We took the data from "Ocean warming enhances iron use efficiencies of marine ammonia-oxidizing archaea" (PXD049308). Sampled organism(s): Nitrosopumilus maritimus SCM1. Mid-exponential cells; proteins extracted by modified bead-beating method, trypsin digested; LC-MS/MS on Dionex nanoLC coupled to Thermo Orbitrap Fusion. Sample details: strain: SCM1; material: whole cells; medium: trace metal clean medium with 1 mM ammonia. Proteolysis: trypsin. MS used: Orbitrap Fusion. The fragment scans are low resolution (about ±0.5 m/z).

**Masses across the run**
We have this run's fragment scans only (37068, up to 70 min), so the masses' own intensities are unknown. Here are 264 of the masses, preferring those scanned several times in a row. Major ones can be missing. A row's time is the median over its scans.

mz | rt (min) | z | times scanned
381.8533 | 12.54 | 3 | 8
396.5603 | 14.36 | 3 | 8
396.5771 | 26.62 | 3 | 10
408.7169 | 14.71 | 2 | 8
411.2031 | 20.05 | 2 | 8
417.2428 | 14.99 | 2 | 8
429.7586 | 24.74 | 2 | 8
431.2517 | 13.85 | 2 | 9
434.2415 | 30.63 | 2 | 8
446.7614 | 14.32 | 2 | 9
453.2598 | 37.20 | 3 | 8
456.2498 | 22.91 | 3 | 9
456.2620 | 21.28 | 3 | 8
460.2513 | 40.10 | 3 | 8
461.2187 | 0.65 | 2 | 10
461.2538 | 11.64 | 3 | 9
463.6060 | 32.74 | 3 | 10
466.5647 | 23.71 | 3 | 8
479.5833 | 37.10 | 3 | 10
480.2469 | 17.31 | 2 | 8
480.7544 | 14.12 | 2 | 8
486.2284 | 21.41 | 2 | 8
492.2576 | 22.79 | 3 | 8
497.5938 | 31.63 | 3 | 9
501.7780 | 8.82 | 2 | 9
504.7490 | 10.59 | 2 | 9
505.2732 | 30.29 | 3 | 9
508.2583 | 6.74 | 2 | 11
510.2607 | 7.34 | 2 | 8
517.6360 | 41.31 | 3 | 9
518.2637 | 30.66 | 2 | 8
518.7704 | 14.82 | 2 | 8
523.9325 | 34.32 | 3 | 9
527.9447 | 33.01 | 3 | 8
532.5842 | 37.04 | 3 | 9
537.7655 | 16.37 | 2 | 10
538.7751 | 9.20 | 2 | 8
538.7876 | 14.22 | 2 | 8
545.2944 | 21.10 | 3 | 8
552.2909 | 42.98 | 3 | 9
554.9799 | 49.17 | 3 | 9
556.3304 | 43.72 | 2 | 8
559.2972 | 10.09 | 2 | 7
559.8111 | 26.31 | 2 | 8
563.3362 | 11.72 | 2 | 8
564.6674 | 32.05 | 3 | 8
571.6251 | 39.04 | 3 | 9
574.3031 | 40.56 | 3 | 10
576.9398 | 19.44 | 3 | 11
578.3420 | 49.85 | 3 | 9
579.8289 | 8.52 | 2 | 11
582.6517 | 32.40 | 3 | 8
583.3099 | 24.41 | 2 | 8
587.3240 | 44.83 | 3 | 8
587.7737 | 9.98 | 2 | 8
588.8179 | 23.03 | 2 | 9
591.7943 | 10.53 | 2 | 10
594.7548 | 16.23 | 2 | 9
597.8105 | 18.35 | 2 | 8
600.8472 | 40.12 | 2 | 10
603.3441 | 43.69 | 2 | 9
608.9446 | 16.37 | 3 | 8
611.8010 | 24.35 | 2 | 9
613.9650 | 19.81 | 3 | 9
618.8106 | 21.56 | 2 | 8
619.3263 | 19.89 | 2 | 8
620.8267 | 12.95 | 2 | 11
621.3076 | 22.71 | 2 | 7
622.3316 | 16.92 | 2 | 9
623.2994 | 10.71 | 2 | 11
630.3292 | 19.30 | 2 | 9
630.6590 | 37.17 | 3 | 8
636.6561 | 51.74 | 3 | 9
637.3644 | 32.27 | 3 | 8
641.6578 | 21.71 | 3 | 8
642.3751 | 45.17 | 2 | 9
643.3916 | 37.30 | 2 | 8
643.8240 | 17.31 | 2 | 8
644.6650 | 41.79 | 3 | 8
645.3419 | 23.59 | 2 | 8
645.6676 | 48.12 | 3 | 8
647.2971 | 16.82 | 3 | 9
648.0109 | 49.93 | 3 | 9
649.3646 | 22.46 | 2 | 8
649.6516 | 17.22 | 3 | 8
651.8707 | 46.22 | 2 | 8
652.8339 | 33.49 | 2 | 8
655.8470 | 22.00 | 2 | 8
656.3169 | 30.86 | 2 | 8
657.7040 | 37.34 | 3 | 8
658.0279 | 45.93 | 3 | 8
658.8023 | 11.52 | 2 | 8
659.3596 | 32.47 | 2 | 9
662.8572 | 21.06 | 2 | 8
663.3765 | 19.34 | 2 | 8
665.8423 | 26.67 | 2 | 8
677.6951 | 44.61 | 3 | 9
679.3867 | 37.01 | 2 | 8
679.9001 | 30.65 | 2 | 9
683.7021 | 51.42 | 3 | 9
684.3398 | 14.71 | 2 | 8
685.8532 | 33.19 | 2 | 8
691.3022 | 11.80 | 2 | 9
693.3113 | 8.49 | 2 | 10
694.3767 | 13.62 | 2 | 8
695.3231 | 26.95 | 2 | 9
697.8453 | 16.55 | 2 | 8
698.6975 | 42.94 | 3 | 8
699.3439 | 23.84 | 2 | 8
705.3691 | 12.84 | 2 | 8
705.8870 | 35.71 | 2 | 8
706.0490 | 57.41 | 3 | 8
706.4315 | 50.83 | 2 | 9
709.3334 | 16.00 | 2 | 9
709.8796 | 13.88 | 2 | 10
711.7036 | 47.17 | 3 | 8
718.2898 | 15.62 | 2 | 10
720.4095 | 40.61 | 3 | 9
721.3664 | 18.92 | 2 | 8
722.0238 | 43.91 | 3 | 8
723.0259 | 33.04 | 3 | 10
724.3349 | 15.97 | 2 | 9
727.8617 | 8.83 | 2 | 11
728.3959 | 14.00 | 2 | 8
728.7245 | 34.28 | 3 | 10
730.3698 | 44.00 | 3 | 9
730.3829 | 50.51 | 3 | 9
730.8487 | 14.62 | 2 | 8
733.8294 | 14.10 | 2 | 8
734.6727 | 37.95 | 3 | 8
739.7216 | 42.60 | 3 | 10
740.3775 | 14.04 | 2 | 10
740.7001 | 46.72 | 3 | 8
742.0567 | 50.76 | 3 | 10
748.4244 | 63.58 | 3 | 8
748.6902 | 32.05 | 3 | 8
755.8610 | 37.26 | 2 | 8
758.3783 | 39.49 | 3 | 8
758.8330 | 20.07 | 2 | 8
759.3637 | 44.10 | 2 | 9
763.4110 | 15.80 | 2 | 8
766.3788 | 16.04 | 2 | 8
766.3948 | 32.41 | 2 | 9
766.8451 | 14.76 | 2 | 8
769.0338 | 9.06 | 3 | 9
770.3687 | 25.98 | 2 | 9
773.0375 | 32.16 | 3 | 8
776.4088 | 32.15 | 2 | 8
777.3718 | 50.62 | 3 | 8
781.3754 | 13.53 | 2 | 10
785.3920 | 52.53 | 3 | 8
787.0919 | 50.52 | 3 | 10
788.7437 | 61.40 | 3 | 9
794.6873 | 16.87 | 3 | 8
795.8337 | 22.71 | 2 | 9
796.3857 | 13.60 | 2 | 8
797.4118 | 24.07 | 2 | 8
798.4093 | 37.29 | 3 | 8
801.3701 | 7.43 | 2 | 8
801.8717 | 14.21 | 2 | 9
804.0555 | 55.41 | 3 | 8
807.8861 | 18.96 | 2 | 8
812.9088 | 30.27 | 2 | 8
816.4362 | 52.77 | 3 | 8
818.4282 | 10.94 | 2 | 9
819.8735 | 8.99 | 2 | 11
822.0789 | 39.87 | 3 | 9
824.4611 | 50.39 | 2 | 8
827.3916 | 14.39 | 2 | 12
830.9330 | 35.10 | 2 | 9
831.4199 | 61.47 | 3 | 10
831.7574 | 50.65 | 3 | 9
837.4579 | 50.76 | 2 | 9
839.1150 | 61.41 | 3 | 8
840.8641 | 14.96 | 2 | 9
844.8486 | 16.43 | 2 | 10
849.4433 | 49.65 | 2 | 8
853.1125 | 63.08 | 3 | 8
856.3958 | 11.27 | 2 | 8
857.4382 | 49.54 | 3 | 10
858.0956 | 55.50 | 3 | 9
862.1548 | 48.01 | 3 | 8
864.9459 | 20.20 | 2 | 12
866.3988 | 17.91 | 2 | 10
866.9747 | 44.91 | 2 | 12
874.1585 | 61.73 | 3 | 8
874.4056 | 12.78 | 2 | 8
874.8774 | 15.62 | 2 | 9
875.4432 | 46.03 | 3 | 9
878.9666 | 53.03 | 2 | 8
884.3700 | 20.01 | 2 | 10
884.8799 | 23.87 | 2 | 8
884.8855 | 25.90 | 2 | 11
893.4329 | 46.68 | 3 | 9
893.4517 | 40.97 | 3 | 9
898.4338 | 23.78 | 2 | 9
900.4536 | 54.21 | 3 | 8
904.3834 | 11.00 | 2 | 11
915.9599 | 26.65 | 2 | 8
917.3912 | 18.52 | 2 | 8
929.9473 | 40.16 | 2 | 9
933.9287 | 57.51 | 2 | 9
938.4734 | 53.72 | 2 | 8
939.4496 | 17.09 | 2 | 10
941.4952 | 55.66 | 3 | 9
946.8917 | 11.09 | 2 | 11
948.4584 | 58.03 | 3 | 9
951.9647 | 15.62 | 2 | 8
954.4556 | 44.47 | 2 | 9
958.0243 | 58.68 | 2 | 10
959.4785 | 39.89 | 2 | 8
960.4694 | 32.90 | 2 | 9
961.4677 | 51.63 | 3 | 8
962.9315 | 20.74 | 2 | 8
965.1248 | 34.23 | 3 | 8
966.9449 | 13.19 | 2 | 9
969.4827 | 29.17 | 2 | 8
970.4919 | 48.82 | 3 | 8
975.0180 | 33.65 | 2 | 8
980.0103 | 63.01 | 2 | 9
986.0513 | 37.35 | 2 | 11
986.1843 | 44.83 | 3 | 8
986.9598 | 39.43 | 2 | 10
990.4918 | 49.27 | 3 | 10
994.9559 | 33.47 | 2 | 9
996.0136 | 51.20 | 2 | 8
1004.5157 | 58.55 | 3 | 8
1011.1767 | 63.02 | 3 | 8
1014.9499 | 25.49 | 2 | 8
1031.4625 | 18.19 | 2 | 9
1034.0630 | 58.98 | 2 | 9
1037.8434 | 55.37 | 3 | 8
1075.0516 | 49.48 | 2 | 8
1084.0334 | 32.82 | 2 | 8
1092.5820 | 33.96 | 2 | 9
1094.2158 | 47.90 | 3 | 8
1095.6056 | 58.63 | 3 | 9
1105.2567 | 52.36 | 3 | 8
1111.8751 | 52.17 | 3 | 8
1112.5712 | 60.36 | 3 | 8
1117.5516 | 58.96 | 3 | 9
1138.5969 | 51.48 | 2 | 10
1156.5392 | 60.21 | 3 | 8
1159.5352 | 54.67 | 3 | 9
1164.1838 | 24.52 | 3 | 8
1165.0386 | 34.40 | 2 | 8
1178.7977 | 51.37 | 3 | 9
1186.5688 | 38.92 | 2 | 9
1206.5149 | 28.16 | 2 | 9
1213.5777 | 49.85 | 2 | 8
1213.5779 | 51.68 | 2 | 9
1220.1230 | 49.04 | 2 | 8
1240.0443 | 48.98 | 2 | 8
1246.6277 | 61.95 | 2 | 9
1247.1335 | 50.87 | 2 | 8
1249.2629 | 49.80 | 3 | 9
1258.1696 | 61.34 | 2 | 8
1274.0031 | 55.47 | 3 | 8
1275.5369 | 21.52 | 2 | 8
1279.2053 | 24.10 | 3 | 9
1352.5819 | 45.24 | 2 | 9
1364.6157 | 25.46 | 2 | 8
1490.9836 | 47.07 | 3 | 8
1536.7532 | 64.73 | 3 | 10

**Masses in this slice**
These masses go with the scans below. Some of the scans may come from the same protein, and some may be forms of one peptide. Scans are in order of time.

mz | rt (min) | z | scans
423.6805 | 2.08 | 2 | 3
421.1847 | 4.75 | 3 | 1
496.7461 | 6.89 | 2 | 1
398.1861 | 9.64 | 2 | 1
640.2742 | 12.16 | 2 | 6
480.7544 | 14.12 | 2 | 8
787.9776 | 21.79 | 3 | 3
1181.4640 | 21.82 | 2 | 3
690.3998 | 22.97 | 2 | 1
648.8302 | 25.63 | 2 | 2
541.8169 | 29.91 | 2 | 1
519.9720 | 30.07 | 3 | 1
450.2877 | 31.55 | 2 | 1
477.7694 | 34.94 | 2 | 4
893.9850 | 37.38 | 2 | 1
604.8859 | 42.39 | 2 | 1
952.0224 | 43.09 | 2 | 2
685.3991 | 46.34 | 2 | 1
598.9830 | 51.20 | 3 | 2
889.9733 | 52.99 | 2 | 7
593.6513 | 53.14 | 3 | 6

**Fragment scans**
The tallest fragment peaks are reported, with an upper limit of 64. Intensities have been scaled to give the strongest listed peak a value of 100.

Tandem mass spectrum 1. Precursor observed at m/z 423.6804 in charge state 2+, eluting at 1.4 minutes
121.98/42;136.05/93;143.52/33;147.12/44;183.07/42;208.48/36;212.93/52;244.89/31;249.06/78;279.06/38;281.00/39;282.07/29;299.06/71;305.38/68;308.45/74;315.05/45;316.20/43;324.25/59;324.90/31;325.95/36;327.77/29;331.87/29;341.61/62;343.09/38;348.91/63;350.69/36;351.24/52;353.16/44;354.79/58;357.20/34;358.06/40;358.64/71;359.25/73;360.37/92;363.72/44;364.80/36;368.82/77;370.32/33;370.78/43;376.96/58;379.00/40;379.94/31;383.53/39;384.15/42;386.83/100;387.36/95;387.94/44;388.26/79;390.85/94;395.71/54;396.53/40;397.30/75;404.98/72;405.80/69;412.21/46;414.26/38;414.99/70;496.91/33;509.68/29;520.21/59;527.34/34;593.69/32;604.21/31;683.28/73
Matched peaks: nothing assigned
Sequences that fit: no peptide assigned

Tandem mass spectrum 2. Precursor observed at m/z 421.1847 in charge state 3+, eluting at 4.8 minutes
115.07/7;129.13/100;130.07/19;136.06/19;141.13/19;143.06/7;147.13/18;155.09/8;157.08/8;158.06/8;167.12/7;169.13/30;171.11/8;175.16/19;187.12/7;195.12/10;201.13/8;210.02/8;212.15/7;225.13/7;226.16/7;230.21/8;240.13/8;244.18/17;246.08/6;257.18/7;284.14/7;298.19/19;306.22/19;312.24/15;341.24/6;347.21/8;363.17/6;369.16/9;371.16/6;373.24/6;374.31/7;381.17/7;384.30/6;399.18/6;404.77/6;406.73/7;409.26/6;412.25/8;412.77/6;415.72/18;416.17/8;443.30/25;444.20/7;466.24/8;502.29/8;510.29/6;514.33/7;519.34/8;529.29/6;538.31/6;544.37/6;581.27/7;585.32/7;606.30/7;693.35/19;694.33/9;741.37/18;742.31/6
Matched peaks:
- y1 +R, 175.16
- y2 +H, 312.24
- y3 +M, 443.30
- y4 +Y, 606.30
- y5 +S, 693.35
- y5²⁺, 347.21
- y6²⁺ +H, 415.72
- y7²⁺ +T, 466.24
- y9²⁺ +GS, 538.31
- b2 +EG, 187.12
- b3 +G, 244.18
- b10²⁺, 544.37
- b2-H2O, 169.13
- immonium Y, 136.06
- y3 isotope, 444.20
- y5 isotope, 694.33
Sequences that fit:
1. EGGSTHSYMHR (prob. 0.99)

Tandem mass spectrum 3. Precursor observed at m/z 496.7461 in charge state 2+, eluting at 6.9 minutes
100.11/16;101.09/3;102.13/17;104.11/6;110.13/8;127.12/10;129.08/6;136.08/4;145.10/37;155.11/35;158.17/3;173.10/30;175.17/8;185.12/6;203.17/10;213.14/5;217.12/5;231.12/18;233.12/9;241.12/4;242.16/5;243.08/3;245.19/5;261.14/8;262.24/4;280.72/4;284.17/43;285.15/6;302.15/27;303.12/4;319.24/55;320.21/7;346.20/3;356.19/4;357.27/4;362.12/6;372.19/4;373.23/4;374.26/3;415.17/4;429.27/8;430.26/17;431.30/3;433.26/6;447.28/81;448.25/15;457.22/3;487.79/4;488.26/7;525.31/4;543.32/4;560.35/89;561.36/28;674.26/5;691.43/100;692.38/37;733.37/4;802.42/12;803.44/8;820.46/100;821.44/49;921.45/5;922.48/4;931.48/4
Matched peaks:
- y1 +R, 175.17
- y2 +S, 262.24
- y3 +G, 319.24
- y4 +Q, 447.28
- y5 +L, 560.35
- y5²⁺, 280.72
- y6 +M, 691.43
- y6²⁺, 346.20
- y7 +E, 820.46
- y8 +T, 921.45
- b2 +AT, 173.10
- b3 +E, 302.15
- b4 +M, 433.26
- b6 +LQ, 674.26
- y1-NH3, 158.17
- y2-NH3, 245.19
- y4-H2O, 429.27
- y4-NH3, 430.26
- y5-NH3, 543.32
- y7-H2O, 802.42
- b2-H2O, 155.11
- b3-H2O, 284.17
- b4-H2O, 415.17
- a2, 145.10
- p-H2O²⁺, 487.79
- immonium M, 104.11
- y4-NH3 isotope, 431.30
- y4 isotope, 448.25
- y5 isotope, 561.36
- y6 isotope, 692.38
- y7 isotope, 821.44
Sequences that fit:
1. ATEMLQGSR (prob. 0.99)

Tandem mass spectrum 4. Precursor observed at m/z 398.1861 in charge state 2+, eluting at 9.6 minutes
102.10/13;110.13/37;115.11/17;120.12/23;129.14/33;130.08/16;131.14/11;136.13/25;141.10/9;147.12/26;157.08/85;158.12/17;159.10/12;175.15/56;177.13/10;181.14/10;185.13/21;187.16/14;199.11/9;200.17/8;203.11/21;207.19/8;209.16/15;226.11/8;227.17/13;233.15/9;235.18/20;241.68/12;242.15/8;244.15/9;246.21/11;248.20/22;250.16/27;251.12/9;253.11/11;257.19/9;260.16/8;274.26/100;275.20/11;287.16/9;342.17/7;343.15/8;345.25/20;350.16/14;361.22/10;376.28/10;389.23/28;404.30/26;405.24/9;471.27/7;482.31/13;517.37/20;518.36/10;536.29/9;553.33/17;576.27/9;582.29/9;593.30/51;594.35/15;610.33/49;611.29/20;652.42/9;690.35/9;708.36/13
Matched peaks:
- y1 +R, 175.15
- y2 +V, 274.26
- y4 +FD, 536.29
- y5 +G, 593.30
- y6 +D, 708.36
- b2 +SD, 203.11
- b3 +G, 260.16
- y1-H2O, 157.08
- y2-NH3, 257.19
- y5-NH3, 576.27
- y6-H2O, 690.35
- b2-H2O, 185.13
- b3-H2O, 242.15
- immonium F, 120.12
- y5 isotope, 594.35
Sequences that fit:
1. SDGFDVR (prob. 0.99)

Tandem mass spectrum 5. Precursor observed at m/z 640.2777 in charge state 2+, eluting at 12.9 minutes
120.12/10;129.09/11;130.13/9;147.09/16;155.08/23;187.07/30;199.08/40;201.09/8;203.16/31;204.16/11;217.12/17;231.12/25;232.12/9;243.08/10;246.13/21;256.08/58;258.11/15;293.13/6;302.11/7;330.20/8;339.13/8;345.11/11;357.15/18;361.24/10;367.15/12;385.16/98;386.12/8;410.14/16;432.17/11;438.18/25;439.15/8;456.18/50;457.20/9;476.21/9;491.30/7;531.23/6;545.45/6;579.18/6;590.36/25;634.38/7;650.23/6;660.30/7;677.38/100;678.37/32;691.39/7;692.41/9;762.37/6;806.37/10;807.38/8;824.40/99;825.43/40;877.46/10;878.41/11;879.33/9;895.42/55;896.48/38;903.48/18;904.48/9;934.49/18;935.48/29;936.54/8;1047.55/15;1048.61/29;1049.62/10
Matched peaks:
- y1 +K, 147.09
- y7, 877.46
- b2 +EG, 187.07
- b3 +D, 302.11
- y1-H2O, 129.09
- y2-H2O, 243.08
- b4-H2O, 385.16
- b4-H2O isotope, 386.12
Sequences that fit:
1. EGDTVEDIC(cam)NK (prob. 0.90)

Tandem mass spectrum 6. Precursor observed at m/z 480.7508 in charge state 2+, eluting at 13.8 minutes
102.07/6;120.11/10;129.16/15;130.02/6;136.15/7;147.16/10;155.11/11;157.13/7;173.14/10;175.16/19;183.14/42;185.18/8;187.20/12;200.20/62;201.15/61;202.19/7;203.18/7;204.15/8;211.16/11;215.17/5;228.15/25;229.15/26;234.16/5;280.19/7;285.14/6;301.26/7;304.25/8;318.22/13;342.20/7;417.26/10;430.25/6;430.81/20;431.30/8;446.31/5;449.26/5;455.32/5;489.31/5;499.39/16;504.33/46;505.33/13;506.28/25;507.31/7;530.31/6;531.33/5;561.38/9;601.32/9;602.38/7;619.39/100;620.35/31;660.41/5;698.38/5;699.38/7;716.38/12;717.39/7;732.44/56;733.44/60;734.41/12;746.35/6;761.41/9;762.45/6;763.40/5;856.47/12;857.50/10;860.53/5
Matched peaks:
- y1 +K, 147.16
- y2 +G, 204.15
- y3 +N, 318.22
- y4 +M, 449.26
- y5 +G, 506.28
- y6 +L, 619.39
- y7 +N, 733.44
- b2 +NL, 228.15
- b3 +N, 342.20
- b4 +L, 455.32
- y1-H2O, 129.16
- y2-NH3, 187.20
- y3-NH3, 301.26
- y5-NH3, 489.31
- y6-H2O, 601.32
- y7-NH3, 716.38
- b2-NH3, 211.16
- a2, 200.20
- y5 isotope, 507.31
- y6 isotope, 620.35
- y7-NH3 isotope, 717.39
- y7 isotope, 734.41
Sequences that fit:
1. NLNLGMNGK (prob. 0.99)

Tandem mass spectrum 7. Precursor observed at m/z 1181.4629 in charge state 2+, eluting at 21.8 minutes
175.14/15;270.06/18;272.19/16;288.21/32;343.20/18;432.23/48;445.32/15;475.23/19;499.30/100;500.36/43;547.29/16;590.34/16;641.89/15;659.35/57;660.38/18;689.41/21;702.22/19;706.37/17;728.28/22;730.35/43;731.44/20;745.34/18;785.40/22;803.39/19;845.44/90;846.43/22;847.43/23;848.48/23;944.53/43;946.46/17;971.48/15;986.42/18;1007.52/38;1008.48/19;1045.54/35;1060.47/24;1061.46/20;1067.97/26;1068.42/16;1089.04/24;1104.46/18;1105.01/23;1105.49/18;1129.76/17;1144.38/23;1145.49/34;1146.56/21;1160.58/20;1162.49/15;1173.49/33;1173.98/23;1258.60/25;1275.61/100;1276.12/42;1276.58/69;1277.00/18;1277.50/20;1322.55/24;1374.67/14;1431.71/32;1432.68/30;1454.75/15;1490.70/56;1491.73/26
Matched peaks:
- y1 +R, 175.14
- y2 +P, 272.19
- y3 +C(cam), 432.23
- y4 +D, 547.29
- y7 +GNE, 847.43
- y8 +C(cam), 1007.52
- y9 +H, 1144.38
- y11 +FY, 1454.75
- y12²⁺ +D, 785.40
- b6, 706.37
- b6-NH3, 689.41
- y8 isotope, 1008.48
Sequences that fit:
1. LDYENASDFYHC(cam)GNEDC(cam)PR (prob. 0.90)

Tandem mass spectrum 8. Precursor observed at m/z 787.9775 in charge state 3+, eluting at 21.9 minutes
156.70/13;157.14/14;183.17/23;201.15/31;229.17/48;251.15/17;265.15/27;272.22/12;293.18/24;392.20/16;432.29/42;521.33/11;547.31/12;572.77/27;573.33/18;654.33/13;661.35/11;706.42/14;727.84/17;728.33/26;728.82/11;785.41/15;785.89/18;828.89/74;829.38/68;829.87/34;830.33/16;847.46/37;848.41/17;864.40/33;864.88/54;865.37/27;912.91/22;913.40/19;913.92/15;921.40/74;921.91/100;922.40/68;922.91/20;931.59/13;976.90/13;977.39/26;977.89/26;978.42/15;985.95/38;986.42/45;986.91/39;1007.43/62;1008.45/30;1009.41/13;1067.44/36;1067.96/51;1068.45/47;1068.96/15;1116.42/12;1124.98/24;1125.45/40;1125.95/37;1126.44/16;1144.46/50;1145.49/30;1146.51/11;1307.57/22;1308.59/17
Same neutral mass as scan 7, at another charge and at about the same time. Shared peaks include that scan's b6, y2, y3, y4, y7, y8, y9 and y12²⁺.
Matched peaks:
- y2 +PR, 272.22
- y3 +C(cam), 432.29
- y4 +D, 547.31
- y7 +GNE, 847.46
- y8 +C(cam), 1007.43
- y9 +H, 1144.46
- y9²⁺, 572.77
- y10 +Y, 1307.57
- y10²⁺, 654.33
- y11²⁺ +F, 727.84
- y12²⁺ +D, 785.41
- y13²⁺ +S, 828.89
- y14²⁺ +A, 864.40
- y15²⁺ +N, 921.40
- y16²⁺ +E, 985.95
- y17²⁺ +Y, 1067.44
- y18²⁺ +D, 1124.98
- b2 +LD, 229.17
- b3 +Y, 392.20
- b4 +E, 521.33
- b6 +NA, 706.42
- y1-H2O, 157.14
- y16-H2O²⁺, 976.90
- a2, 201.15
- y7 isotope, 848.41
- y8 isotope, 1008.45
- y9 isotope, 1145.49
- y10 isotope, 1308.59
Sequences that fit:
1. LDYENASDFYHC(cam)GNEDC(cam)PR (prob. 0.99)

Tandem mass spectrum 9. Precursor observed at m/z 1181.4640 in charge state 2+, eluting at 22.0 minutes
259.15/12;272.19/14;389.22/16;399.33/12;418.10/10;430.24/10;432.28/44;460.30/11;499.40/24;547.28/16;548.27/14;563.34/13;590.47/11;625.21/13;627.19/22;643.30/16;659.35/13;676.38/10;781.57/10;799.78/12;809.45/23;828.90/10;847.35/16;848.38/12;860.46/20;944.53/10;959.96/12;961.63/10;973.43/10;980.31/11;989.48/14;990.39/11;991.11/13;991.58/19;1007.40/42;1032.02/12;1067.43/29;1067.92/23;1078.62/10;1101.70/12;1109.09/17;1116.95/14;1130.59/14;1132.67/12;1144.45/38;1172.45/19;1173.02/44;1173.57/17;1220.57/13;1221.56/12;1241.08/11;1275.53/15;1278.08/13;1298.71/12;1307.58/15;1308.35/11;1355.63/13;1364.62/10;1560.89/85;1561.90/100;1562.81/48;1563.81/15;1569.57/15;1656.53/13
Same precursor as scan 7 and at about the same time. The peaks in common include scan 7's y2, y3, y4, y7, y8 and y9.
Matched peaks:
- y2 +PR, 272.19
- y3 +C(cam), 432.28
- y4 +D, 547.28
- y5 +E, 676.38
- y7 +GN, 847.35
- y8 +C(cam), 1007.40
- y9 +H, 1144.45
- y10 +Y, 1307.58
- y12 +DF, 1569.57
- y13 +S, 1656.53
- y13²⁺, 828.90
- y17²⁺, 1067.43
- b11, 1355.63
- y5-NH3, 659.35
- y8-H2O, 989.48
- p-H2O²⁺, 1172.45
Sequences that fit:
1. LDYENASDFYHC(cam)GNEDC(cam)PR (prob. 0.99)

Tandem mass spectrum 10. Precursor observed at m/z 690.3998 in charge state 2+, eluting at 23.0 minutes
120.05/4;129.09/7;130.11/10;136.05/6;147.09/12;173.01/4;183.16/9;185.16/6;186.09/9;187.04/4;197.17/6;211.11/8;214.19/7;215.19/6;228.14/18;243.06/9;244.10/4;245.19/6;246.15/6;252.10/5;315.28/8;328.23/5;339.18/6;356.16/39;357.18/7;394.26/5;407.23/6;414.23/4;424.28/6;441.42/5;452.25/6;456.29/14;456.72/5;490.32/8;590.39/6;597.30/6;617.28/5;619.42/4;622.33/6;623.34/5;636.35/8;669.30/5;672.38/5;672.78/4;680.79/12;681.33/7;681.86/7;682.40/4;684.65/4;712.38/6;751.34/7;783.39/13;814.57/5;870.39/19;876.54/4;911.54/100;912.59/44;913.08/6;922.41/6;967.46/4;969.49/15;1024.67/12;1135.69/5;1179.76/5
Matched peaks:
- y1 +K, 147.09
- y4 +TIE, 490.32
- y7 +PNI, 814.57
- y8 +P, 911.54
- y8²⁺, 456.29
- y9 +L, 1024.67
- b2 +LN, 228.14
- b3 +Q, 356.16
- y1-H2O, 129.09
- y1-NH3, 130.11
- y10-NH3, 1135.69
- b2-NH3, 211.11
- b3-NH3, 339.18
- b4-NH3, 452.25
- a3, 328.23
- b3 isotope, 357.18
- y8 isotope, 912.59
Sequences that fit:
1. LNQLPPNITIEK (prob. 0.99)

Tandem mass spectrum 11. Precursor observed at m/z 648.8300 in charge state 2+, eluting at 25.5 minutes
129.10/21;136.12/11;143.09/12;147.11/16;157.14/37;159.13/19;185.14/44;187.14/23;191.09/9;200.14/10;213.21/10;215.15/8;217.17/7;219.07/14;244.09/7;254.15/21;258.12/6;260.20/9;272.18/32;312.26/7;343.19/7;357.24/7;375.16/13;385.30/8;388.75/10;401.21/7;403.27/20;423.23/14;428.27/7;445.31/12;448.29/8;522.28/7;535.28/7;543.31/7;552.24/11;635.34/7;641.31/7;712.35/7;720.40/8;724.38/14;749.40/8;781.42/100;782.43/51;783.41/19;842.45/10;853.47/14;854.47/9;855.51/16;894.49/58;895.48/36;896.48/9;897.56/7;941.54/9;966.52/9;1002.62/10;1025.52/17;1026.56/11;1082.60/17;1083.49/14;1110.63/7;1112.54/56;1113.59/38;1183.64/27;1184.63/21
Matched peaks:
- y1 +K, 147.11
- y2 +L, 260.20
- y3 +Y, 423.23
- y4 +E, 552.24
- y6 +GD, 724.38
- y7 +G, 781.42
- y8 +I, 894.49
- y9 +M, 1025.52
- y10 +S, 1112.54
- y11 +A, 1183.64
- b2 +IA, 185.14
- b3 +S, 272.18
- b4 +M, 403.27
- y1-H2O, 129.10
- y4-NH3, 535.28
- b3-H2O, 254.15
- b4-H2O, 385.30
- a2, 157.14
- a3, 244.09
- a4, 375.16
- immonium Y, 136.12
- y7 isotope, 782.43
- y8 isotope, 895.48
- y9 isotope, 1026.56
- y10 isotope, 1113.59
- y11 isotope, 1184.63
Sequences that fit:
1. IASMIGGDEYLK (prob. 0.99)

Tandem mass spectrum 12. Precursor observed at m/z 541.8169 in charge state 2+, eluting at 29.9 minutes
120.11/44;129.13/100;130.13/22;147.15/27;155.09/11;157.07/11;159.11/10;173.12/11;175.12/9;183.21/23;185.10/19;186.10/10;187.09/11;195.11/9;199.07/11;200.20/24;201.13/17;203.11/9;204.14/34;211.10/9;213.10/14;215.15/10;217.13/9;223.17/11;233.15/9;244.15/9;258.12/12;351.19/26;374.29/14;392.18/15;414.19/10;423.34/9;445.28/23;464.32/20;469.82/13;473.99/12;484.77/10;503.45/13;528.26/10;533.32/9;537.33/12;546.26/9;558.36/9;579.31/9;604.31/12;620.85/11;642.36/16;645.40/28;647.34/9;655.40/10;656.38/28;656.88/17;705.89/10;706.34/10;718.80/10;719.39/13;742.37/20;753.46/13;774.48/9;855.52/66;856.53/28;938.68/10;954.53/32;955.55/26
Matched peaks:
- y1 +K, 147.15
- y2 +G, 204.14
- y3 +F, 351.19
- y4 +L, 464.32
- y5 +D, 579.31
- y6 +Y, 742.37
- y7 +L, 855.52
- y8 +V, 954.53
- y1-H2O, 129.13
- y2-NH3, 187.09
- b2-NH3, 211.10
- a2, 200.20
- immonium F, 120.11
- y7 isotope, 856.53
Sequences that fit:
1. KVLYDLFGK (prob. 0.99)

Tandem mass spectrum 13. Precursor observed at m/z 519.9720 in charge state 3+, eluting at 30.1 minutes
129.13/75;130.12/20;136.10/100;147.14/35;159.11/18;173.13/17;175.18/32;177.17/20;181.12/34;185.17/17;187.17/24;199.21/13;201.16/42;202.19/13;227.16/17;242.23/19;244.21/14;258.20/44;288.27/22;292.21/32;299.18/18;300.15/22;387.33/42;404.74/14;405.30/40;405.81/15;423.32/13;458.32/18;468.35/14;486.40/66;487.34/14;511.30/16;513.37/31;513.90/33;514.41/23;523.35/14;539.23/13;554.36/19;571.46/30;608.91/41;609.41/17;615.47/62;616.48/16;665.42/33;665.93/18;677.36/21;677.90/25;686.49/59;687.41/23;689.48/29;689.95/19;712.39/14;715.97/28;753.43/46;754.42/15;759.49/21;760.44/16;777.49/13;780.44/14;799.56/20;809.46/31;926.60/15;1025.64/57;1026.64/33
Matched peaks:
- y1 +R, 175.18
- y2 +I, 288.27
- y3 +V, 387.33
- y4 +V, 486.40
- y5 +E, 615.47
- y6 +A, 686.49
- y7 +I, 799.56
- y9 +PE, 1025.64
- y9²⁺, 513.37
- y11³⁺ +LK, 423.32
- b2 +YQ, 292.21
- b3 +L, 405.30
- b6 +KPE, 759.49
- y4-H2O, 468.35
- immonium Y, 136.10
- y4 isotope, 487.34
- y5 isotope, 616.48
- y6 isotope, 687.41
- y9 isotope, 1026.64
Sequences that fit:
1. YQLKPEIAEVVIR (prob. 0.99)

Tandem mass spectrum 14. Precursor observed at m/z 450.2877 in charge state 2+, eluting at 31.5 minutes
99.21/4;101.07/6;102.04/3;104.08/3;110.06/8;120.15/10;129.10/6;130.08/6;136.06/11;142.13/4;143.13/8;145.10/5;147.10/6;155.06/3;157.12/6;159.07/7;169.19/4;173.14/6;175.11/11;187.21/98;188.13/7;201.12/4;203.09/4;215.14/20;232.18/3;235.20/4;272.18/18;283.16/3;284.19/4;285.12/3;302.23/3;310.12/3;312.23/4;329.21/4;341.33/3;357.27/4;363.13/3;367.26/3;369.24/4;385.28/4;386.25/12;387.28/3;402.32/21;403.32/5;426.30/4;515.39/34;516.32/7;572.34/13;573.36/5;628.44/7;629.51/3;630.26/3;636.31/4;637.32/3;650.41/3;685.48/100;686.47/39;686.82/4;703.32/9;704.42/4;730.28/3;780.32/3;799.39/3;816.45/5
Matched peaks:
- y1 +R, 175.11
- y2 +G, 232.18
- y4 +GL, 402.32
- y5 +L, 515.39
- y6 +I, 628.44
- y7 +G, 685.48
- b2 +TI, 215.14
- b3 +G, 272.18
- y1-H2O, 157.12
- b4-H2O, 367.26
- b7-H2O, 650.41
- a2, 187.21
- a4, 357.27
- y4 isotope, 403.32
- y5 isotope, 516.32
- y6 isotope, 629.51
- y7 isotope, 686.47
Sequences that fit:
1. TIGILGLGR (prob. 0.99)

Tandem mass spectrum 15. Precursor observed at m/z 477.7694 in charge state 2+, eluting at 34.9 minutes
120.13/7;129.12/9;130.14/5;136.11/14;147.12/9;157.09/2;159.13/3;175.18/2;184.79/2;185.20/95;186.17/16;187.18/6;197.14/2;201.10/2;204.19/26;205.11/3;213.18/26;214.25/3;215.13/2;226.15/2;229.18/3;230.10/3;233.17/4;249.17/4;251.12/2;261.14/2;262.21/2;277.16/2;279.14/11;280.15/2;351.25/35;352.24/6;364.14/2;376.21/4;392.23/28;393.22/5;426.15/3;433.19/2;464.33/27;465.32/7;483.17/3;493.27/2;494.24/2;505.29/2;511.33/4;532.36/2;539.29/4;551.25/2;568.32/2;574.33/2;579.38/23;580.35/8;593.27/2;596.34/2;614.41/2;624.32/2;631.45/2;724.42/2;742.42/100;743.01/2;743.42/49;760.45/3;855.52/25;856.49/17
Relative to scan 12, this peptide measures about 128.10 Da lighter. The peaks in common include scan 12's y1, y2, y3, y4, y5, y6 and y7.
Matched peaks:
- y1 +K, 147.12
- y2 +G, 204.19
- y3 +F, 351.25
- y4 +L, 464.33
- y5 +D, 579.38
- y6 +Y, 742.42
- y7 +L, 855.52
- b2 +VL, 213.18
- b3 +Y, 376.21
- y1-H2O, 129.12
- y6-H2O, 724.42
- a2, 185.20
- immonium F, 120.13
- immonium Y, 136.11
- y3 isotope, 352.24
- y4 isotope, 465.32
- y5 isotope, 580.35
- y7 isotope, 856.49
Sequences that fit:
1. VLYDLFGK (prob. 0.99)

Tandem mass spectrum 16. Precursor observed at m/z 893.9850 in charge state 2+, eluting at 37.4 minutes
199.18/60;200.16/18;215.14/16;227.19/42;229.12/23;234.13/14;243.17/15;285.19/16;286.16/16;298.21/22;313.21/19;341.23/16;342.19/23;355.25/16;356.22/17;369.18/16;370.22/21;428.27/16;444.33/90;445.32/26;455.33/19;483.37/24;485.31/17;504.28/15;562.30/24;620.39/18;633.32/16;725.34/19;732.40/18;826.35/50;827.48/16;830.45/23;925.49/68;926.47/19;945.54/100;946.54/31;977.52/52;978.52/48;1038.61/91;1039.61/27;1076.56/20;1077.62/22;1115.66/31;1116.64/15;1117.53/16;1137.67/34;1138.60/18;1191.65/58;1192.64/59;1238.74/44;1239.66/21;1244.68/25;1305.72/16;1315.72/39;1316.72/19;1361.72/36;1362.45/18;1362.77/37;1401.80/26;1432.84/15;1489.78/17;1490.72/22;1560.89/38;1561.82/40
Matched peaks:
- y2 +SK, 234.13
- y4 +PI, 444.33
- y7 +EQE, 830.45
- y8 +F, 977.52
- y9 +V, 1076.56
- y10 +D, 1191.65
- y12 +GL, 1361.72
- y13 +A, 1432.84
- y14 +G, 1489.78
- y15 +A, 1560.89
- b2 +II, 227.19
- b3 +A, 298.21
- b4 +G, 355.25
- b6 +AG, 483.37
- a2, 199.18
- a6, 455.33
- y4 isotope, 445.32
- y15 isotope, 1561.82
Sequences that fit:
1. IIAGAGLDVFEQEPISK (prob. 0.99)

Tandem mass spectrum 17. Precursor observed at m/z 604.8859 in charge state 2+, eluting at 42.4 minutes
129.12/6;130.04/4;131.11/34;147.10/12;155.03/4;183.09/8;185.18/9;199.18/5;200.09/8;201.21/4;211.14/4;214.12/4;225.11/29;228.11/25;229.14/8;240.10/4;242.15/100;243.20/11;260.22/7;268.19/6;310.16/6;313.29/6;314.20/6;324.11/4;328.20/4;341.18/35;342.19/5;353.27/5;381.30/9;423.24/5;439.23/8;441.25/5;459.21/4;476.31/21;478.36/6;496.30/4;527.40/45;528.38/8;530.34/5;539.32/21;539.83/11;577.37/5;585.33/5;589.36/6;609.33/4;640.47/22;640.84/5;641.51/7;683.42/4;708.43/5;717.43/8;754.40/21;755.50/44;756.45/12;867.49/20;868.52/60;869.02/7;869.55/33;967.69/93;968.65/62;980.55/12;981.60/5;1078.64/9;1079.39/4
Matched peaks:
- y1 +K, 147.10
- y2 +I, 260.22
- y5 +PGI, 527.40
- y6 +L, 640.47
- y7 +D, 755.50
- y8 +L, 868.52
- y9 +V, 967.69
- b2 +IQ, 242.15
- b3 +V, 341.18
- y1-H2O, 129.12
- y10-NH3, 1078.64
- y10-H2O²⁺, 539.32
- b2-NH3, 225.11
- b3-NH3, 324.11
- a2, 214.12
- a3, 313.29
- y5 isotope, 528.38
- y7 isotope, 756.45
- y9 isotope, 968.65
Sequences that fit:
1. IQVLDLPGIIK (prob. 0.99)

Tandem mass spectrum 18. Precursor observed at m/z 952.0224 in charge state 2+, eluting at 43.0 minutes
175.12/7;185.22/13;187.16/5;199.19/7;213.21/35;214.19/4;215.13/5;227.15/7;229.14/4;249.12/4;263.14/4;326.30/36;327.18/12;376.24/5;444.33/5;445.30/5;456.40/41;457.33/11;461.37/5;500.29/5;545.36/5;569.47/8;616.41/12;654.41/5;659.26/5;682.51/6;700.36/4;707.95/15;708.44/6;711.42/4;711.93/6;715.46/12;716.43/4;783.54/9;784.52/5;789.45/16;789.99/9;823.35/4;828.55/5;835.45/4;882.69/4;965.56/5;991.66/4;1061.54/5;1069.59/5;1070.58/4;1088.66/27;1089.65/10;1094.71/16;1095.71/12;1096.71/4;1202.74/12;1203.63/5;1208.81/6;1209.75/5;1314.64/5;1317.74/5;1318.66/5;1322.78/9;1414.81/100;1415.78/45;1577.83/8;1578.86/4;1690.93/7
Matched peaks:
- y1 +R, 175.12
- y4 +EQL, 545.36
- y5 +A, 616.41
- y6 +V, 715.46
- y7 +L, 828.55
- y8 +Y, 991.66
- y9 +P, 1088.66
- y10 +N, 1202.74
- y11 +D, 1317.74
- y12 +P, 1414.81
- y12²⁺, 707.95
- y13 +Y, 1577.83
- y13²⁺, 789.45
- y14 +L, 1690.93
- b2 +VI, 213.21
- b3 +L, 326.30
- a2, 185.22
- a4, 461.37
- y6 isotope, 716.43
- y9 isotope, 1089.65
- y10 isotope, 1203.63
- y11 isotope, 1318.66
- y12 isotope, 1415.78
- y13 isotope, 1578.86
Sequences that fit:
1. VILYPDNPYLVAEQLR (prob. 0.99)

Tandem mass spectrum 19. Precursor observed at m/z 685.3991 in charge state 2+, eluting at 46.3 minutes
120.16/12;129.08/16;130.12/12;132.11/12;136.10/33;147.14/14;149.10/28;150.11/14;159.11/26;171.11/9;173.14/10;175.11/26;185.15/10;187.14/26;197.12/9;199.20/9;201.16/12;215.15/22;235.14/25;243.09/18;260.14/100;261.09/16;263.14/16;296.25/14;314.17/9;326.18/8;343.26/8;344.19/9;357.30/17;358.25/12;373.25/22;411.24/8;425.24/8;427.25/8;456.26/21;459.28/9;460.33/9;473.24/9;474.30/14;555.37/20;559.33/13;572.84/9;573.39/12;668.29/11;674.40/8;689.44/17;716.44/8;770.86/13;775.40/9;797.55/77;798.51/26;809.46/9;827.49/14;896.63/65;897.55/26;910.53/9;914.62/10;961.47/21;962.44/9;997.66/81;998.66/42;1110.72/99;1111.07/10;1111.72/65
Matched peaks:
- y1 +R, 175.11
- y7, 797.55
- y8 +V, 896.63
- y9 +T, 997.66
- y10 +L, 1110.72
- b2 +MQ, 260.14
- b3 +L, 373.25
- b5 +TV, 573.39
- y3-NH3, 344.19
- b2-NH3, 243.09
- b5-H2O, 555.37
- b4-H2O or y4-H2O, 456.26
- b4 or y4, 474.30
- y7 isotope, 798.51
- y8 isotope, 897.55
- y9 isotope, 998.66
Sequences that fit:
1. MQLTVLPLLADR (prob. 0.99)

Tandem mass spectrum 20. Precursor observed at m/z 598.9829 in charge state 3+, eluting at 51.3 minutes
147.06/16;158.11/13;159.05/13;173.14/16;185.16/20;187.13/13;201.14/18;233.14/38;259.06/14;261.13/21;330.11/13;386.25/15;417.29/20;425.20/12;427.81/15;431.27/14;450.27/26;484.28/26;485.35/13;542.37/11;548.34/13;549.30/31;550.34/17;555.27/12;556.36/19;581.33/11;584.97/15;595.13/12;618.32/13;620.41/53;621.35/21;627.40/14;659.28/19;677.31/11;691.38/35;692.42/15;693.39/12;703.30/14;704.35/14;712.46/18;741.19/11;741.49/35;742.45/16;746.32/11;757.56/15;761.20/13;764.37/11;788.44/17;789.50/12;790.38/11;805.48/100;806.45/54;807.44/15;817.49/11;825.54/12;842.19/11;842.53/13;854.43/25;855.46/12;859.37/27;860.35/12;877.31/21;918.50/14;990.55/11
Matched peaks:
- y1 +K, 147.06
- y4 +M(ox)GV, 450.27
- y5 +V, 549.30
- y6 +A, 620.41
- y7 +A, 691.38
- y8 +N, 805.48
- y9 +I, 918.50
- b2 +IF, 261.13
- b5 +STV, 548.34
- b6 +E, 677.31
- b8 +EA, 877.31
- b9 +I, 990.55
- b4-H2O, 431.27
- b6-H2O, 659.28
- a2, 233.14
- b7-H2O or y8-NH3, 788.44
- y6 isotope, 621.35
- y7 isotope, 692.42
Sequences that fit:
1. IFSTVEEAINAAVM(ox)GVK (prob. 0.99)

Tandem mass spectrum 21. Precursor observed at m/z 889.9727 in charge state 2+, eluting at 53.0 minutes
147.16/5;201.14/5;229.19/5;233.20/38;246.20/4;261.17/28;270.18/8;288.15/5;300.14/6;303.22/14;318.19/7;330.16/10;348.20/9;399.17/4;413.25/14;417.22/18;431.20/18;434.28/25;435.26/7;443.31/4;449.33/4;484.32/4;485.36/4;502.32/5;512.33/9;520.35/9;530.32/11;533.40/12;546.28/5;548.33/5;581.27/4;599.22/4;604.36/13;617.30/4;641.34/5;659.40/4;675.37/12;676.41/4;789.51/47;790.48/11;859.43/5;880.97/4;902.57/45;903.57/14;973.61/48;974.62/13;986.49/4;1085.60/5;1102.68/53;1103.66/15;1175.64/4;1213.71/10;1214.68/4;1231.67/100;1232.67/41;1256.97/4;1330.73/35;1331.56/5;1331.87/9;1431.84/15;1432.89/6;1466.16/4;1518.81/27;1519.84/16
Relative to scan 20, this peptide measures about 16.00 Da lighter. The peaks in common include scan 20's b2, b5 and y1. Shifted by that mass: that scan's y4 to 434.28, y5 to 533.40, y6 to 604.36, y7 to 675.37, y8 to 789.51.
Matched peaks:
- y1 +K, 147.16
- y2 +V, 246.20
- y3 +G, 303.22
- y4 +M, 434.28
- y5 +V, 533.40
- y6 +A, 604.36
- y7 +A, 675.37
- y8 +N, 789.51
- y9 +I, 902.57
- y10 +A, 973.61
- y11 +E, 1102.68
- y12 +E, 1231.67
- y13 +V, 1330.73
- y14 +T, 1431.84
- y15 +S, 1518.81
- b2 +IF, 261.17
- b3 +S, 348.20
- b4 +T, 449.33
- b5 +V, 548.33
- b11, 1175.64
- y2-NH3, 229.19
- y4-NH3, 417.22
- y11-NH3, 1085.60
- y12-H2O, 1213.71
- b3-H2O, 330.16
- b4-H2O, 431.20
- b5-H2O, 530.32
- b6-H2O, 659.40
- b8-H2O, 859.43
- a2, 233.20
- a5, 520.35
- p-H2O²⁺, 880.97
- y4 isotope, 435.26
- y7 isotope, 676.41
- y8 isotope, 790.48
- y9 isotope, 903.57
- y10 isotope, 974.62
- y11 isotope, 1103.66
- y12 isotope, 1232.67
- y13 isotope, 1331.56
- y14 isotope, 1432.89
- y15 isotope, 1519.84
Sequences that fit:
1. IFSTVEEAINAAVMGVK (prob. 0.99)

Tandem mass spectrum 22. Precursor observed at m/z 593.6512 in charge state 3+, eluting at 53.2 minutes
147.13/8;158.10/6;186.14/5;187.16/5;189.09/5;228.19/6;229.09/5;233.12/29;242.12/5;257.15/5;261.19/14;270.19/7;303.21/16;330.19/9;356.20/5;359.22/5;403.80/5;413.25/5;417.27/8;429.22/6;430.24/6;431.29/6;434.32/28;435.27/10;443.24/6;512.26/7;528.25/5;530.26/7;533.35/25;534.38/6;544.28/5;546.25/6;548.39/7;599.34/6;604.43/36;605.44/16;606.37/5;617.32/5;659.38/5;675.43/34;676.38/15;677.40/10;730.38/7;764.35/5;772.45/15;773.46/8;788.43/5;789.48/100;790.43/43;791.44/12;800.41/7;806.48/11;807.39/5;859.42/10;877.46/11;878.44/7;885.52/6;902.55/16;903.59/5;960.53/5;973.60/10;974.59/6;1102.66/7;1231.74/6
The same neutral mass as scan 21, in a different charge state and at about the same time. Recurring here: scan 21's y5, y6, y7, y8, y9, y10, y11 and y12.
Matched peaks:
- y1 +K, 147.13
- y3 +GV, 303.21
- y4 +M, 434.32
- y5 +V, 533.35
- y6 +A, 604.43
- y7 +A, 675.43
- y8 +N, 789.48
- y9 +I, 902.55
- y10 +A, 973.60
- y11 +E, 1102.66
- y12 +E, 1231.74
- b2 +IF, 261.19
- b5 +STV, 548.39
- b7 +EE, 806.48
- b8 +A, 877.46
- y2-H2O, 228.19
- y4-NH3, 417.27
- y8-NH3, 772.45
- y9-NH3, 885.52
- b3-H2O, 330.19
- b5-H2O, 530.26
- b6-H2O, 659.38
- b7-H2O, 788.43
- b8-H2O, 859.42
- b8-H2O²⁺, 430.24
- a2, 233.12
- y4 isotope, 435.27
- y5 isotope, 534.38
- y6 isotope, 605.44
- y7 isotope, 676.38
- y8-NH3 isotope, 773.46
- y8 isotope, 790.43
- b7 isotope, 807.39
- b8 isotope, 878.44
- y9 isotope, 903.59
- y10 isotope, 974.59
Sequences that fit:
1. IFSTVEEAINAAVMGVK (prob. 0.99)

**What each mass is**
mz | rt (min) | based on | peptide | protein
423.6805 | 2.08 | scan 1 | not assigned | -
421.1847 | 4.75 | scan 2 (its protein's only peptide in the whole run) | EGGSTHSYMHR | C2H2-type domain-containing protein (A9A399) (rests on one peptide)
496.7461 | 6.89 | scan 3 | ATEMLQGSR | Succinate--CoA ligase (ADP-forming) (A9A4P1)
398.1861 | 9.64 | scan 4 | SDGFDVR | Small GTP-binding protein (A9A491)
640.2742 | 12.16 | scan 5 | EGDTVEDIC(cam)NK | Small GTP-binding protein (A9A491)
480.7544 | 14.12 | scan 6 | NLNLGMNGK | Glyoxylate reductase (A9A5A9)
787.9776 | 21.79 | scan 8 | LDYENASDFYHC(cam)GNEDC(cam)PR | tfe
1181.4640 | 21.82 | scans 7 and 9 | LDYENASDFYHC(cam)GNEDC(cam)PR | tfe
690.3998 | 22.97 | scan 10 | LNQLPPNITIEK | Small GTP-binding protein (A9A491)
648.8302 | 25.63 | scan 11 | IASMIGGDEYLK | tfe
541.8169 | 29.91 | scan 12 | KVLYDLFGK | tfe
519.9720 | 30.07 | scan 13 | YQLKPEIAEVVIR | Uncharacterized conserved protein UCP005026 (A9A5B6)
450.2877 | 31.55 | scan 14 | TIGILGLGR | Glyoxylate reductase (A9A5A9)
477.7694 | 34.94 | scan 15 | VLYDLFGK | tfe
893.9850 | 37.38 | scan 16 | IIAGAGLDVFEQEPISK | Glyoxylate reductase (A9A5A9)
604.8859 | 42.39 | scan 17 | IQVLDLPGIIK | Small GTP-binding protein (A9A491)
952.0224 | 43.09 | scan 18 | VILYPDNPYLVAEQLR | Uncharacterized conserved protein UCP005026 (A9A5B6)
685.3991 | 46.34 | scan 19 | MQLTVLPLLADR | Uncharacterized conserved protein UCP005026 (A9A5B6)
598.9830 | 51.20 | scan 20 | IFSTVEEAINAAVM(ox)GVK | Succinate--CoA ligase (ADP-forming) (A9A4P1)
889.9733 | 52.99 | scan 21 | IFSTVEEAINAAVMGVK | Succinate--CoA ligase (ADP-forming) (A9A4P1)
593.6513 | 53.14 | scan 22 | IFSTVEEAINAAVMGVK | Succinate--CoA ligase (ADP-forming) (A9A4P1)

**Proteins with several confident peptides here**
- Scans 3, 20, 21 and 22: 2 peptides of Succinate--CoA ligase (ADP-forming) (Nmar_1123, A9A4P1). These scans cover residues 340-348 and 351-367 of its 368 residues.
- Scans 4, 5, 10 and 17: 4 peptides of Small GTP-binding protein (Nmar_0684, A9A491). These scans cover residues 53-59, 112-122, 170-181 and 313-323 of its 369 residues.
- Scans 6, 14 and 16: 3 peptides of Glyoxylate reductase (Nmar_0412, A9A5A9). These scans cover residues 149-157, 256-272 and 306-314 of its 322 residues.
- Scans 7, 8, 9, 11, 12 and 15: 4 peptides of Transcription factor E (tfe, A9A625). These scans cover residues 12-23, 52-60 and 106-124 of its 171 residues.
- Scans 13, 18 and 19: 3 peptides of Uncharacterized conserved protein UCP005026 (Nmar_0419, A9A5B6). These scans cover residues 1-12, 73-85 and 122-137 of its 259 residues.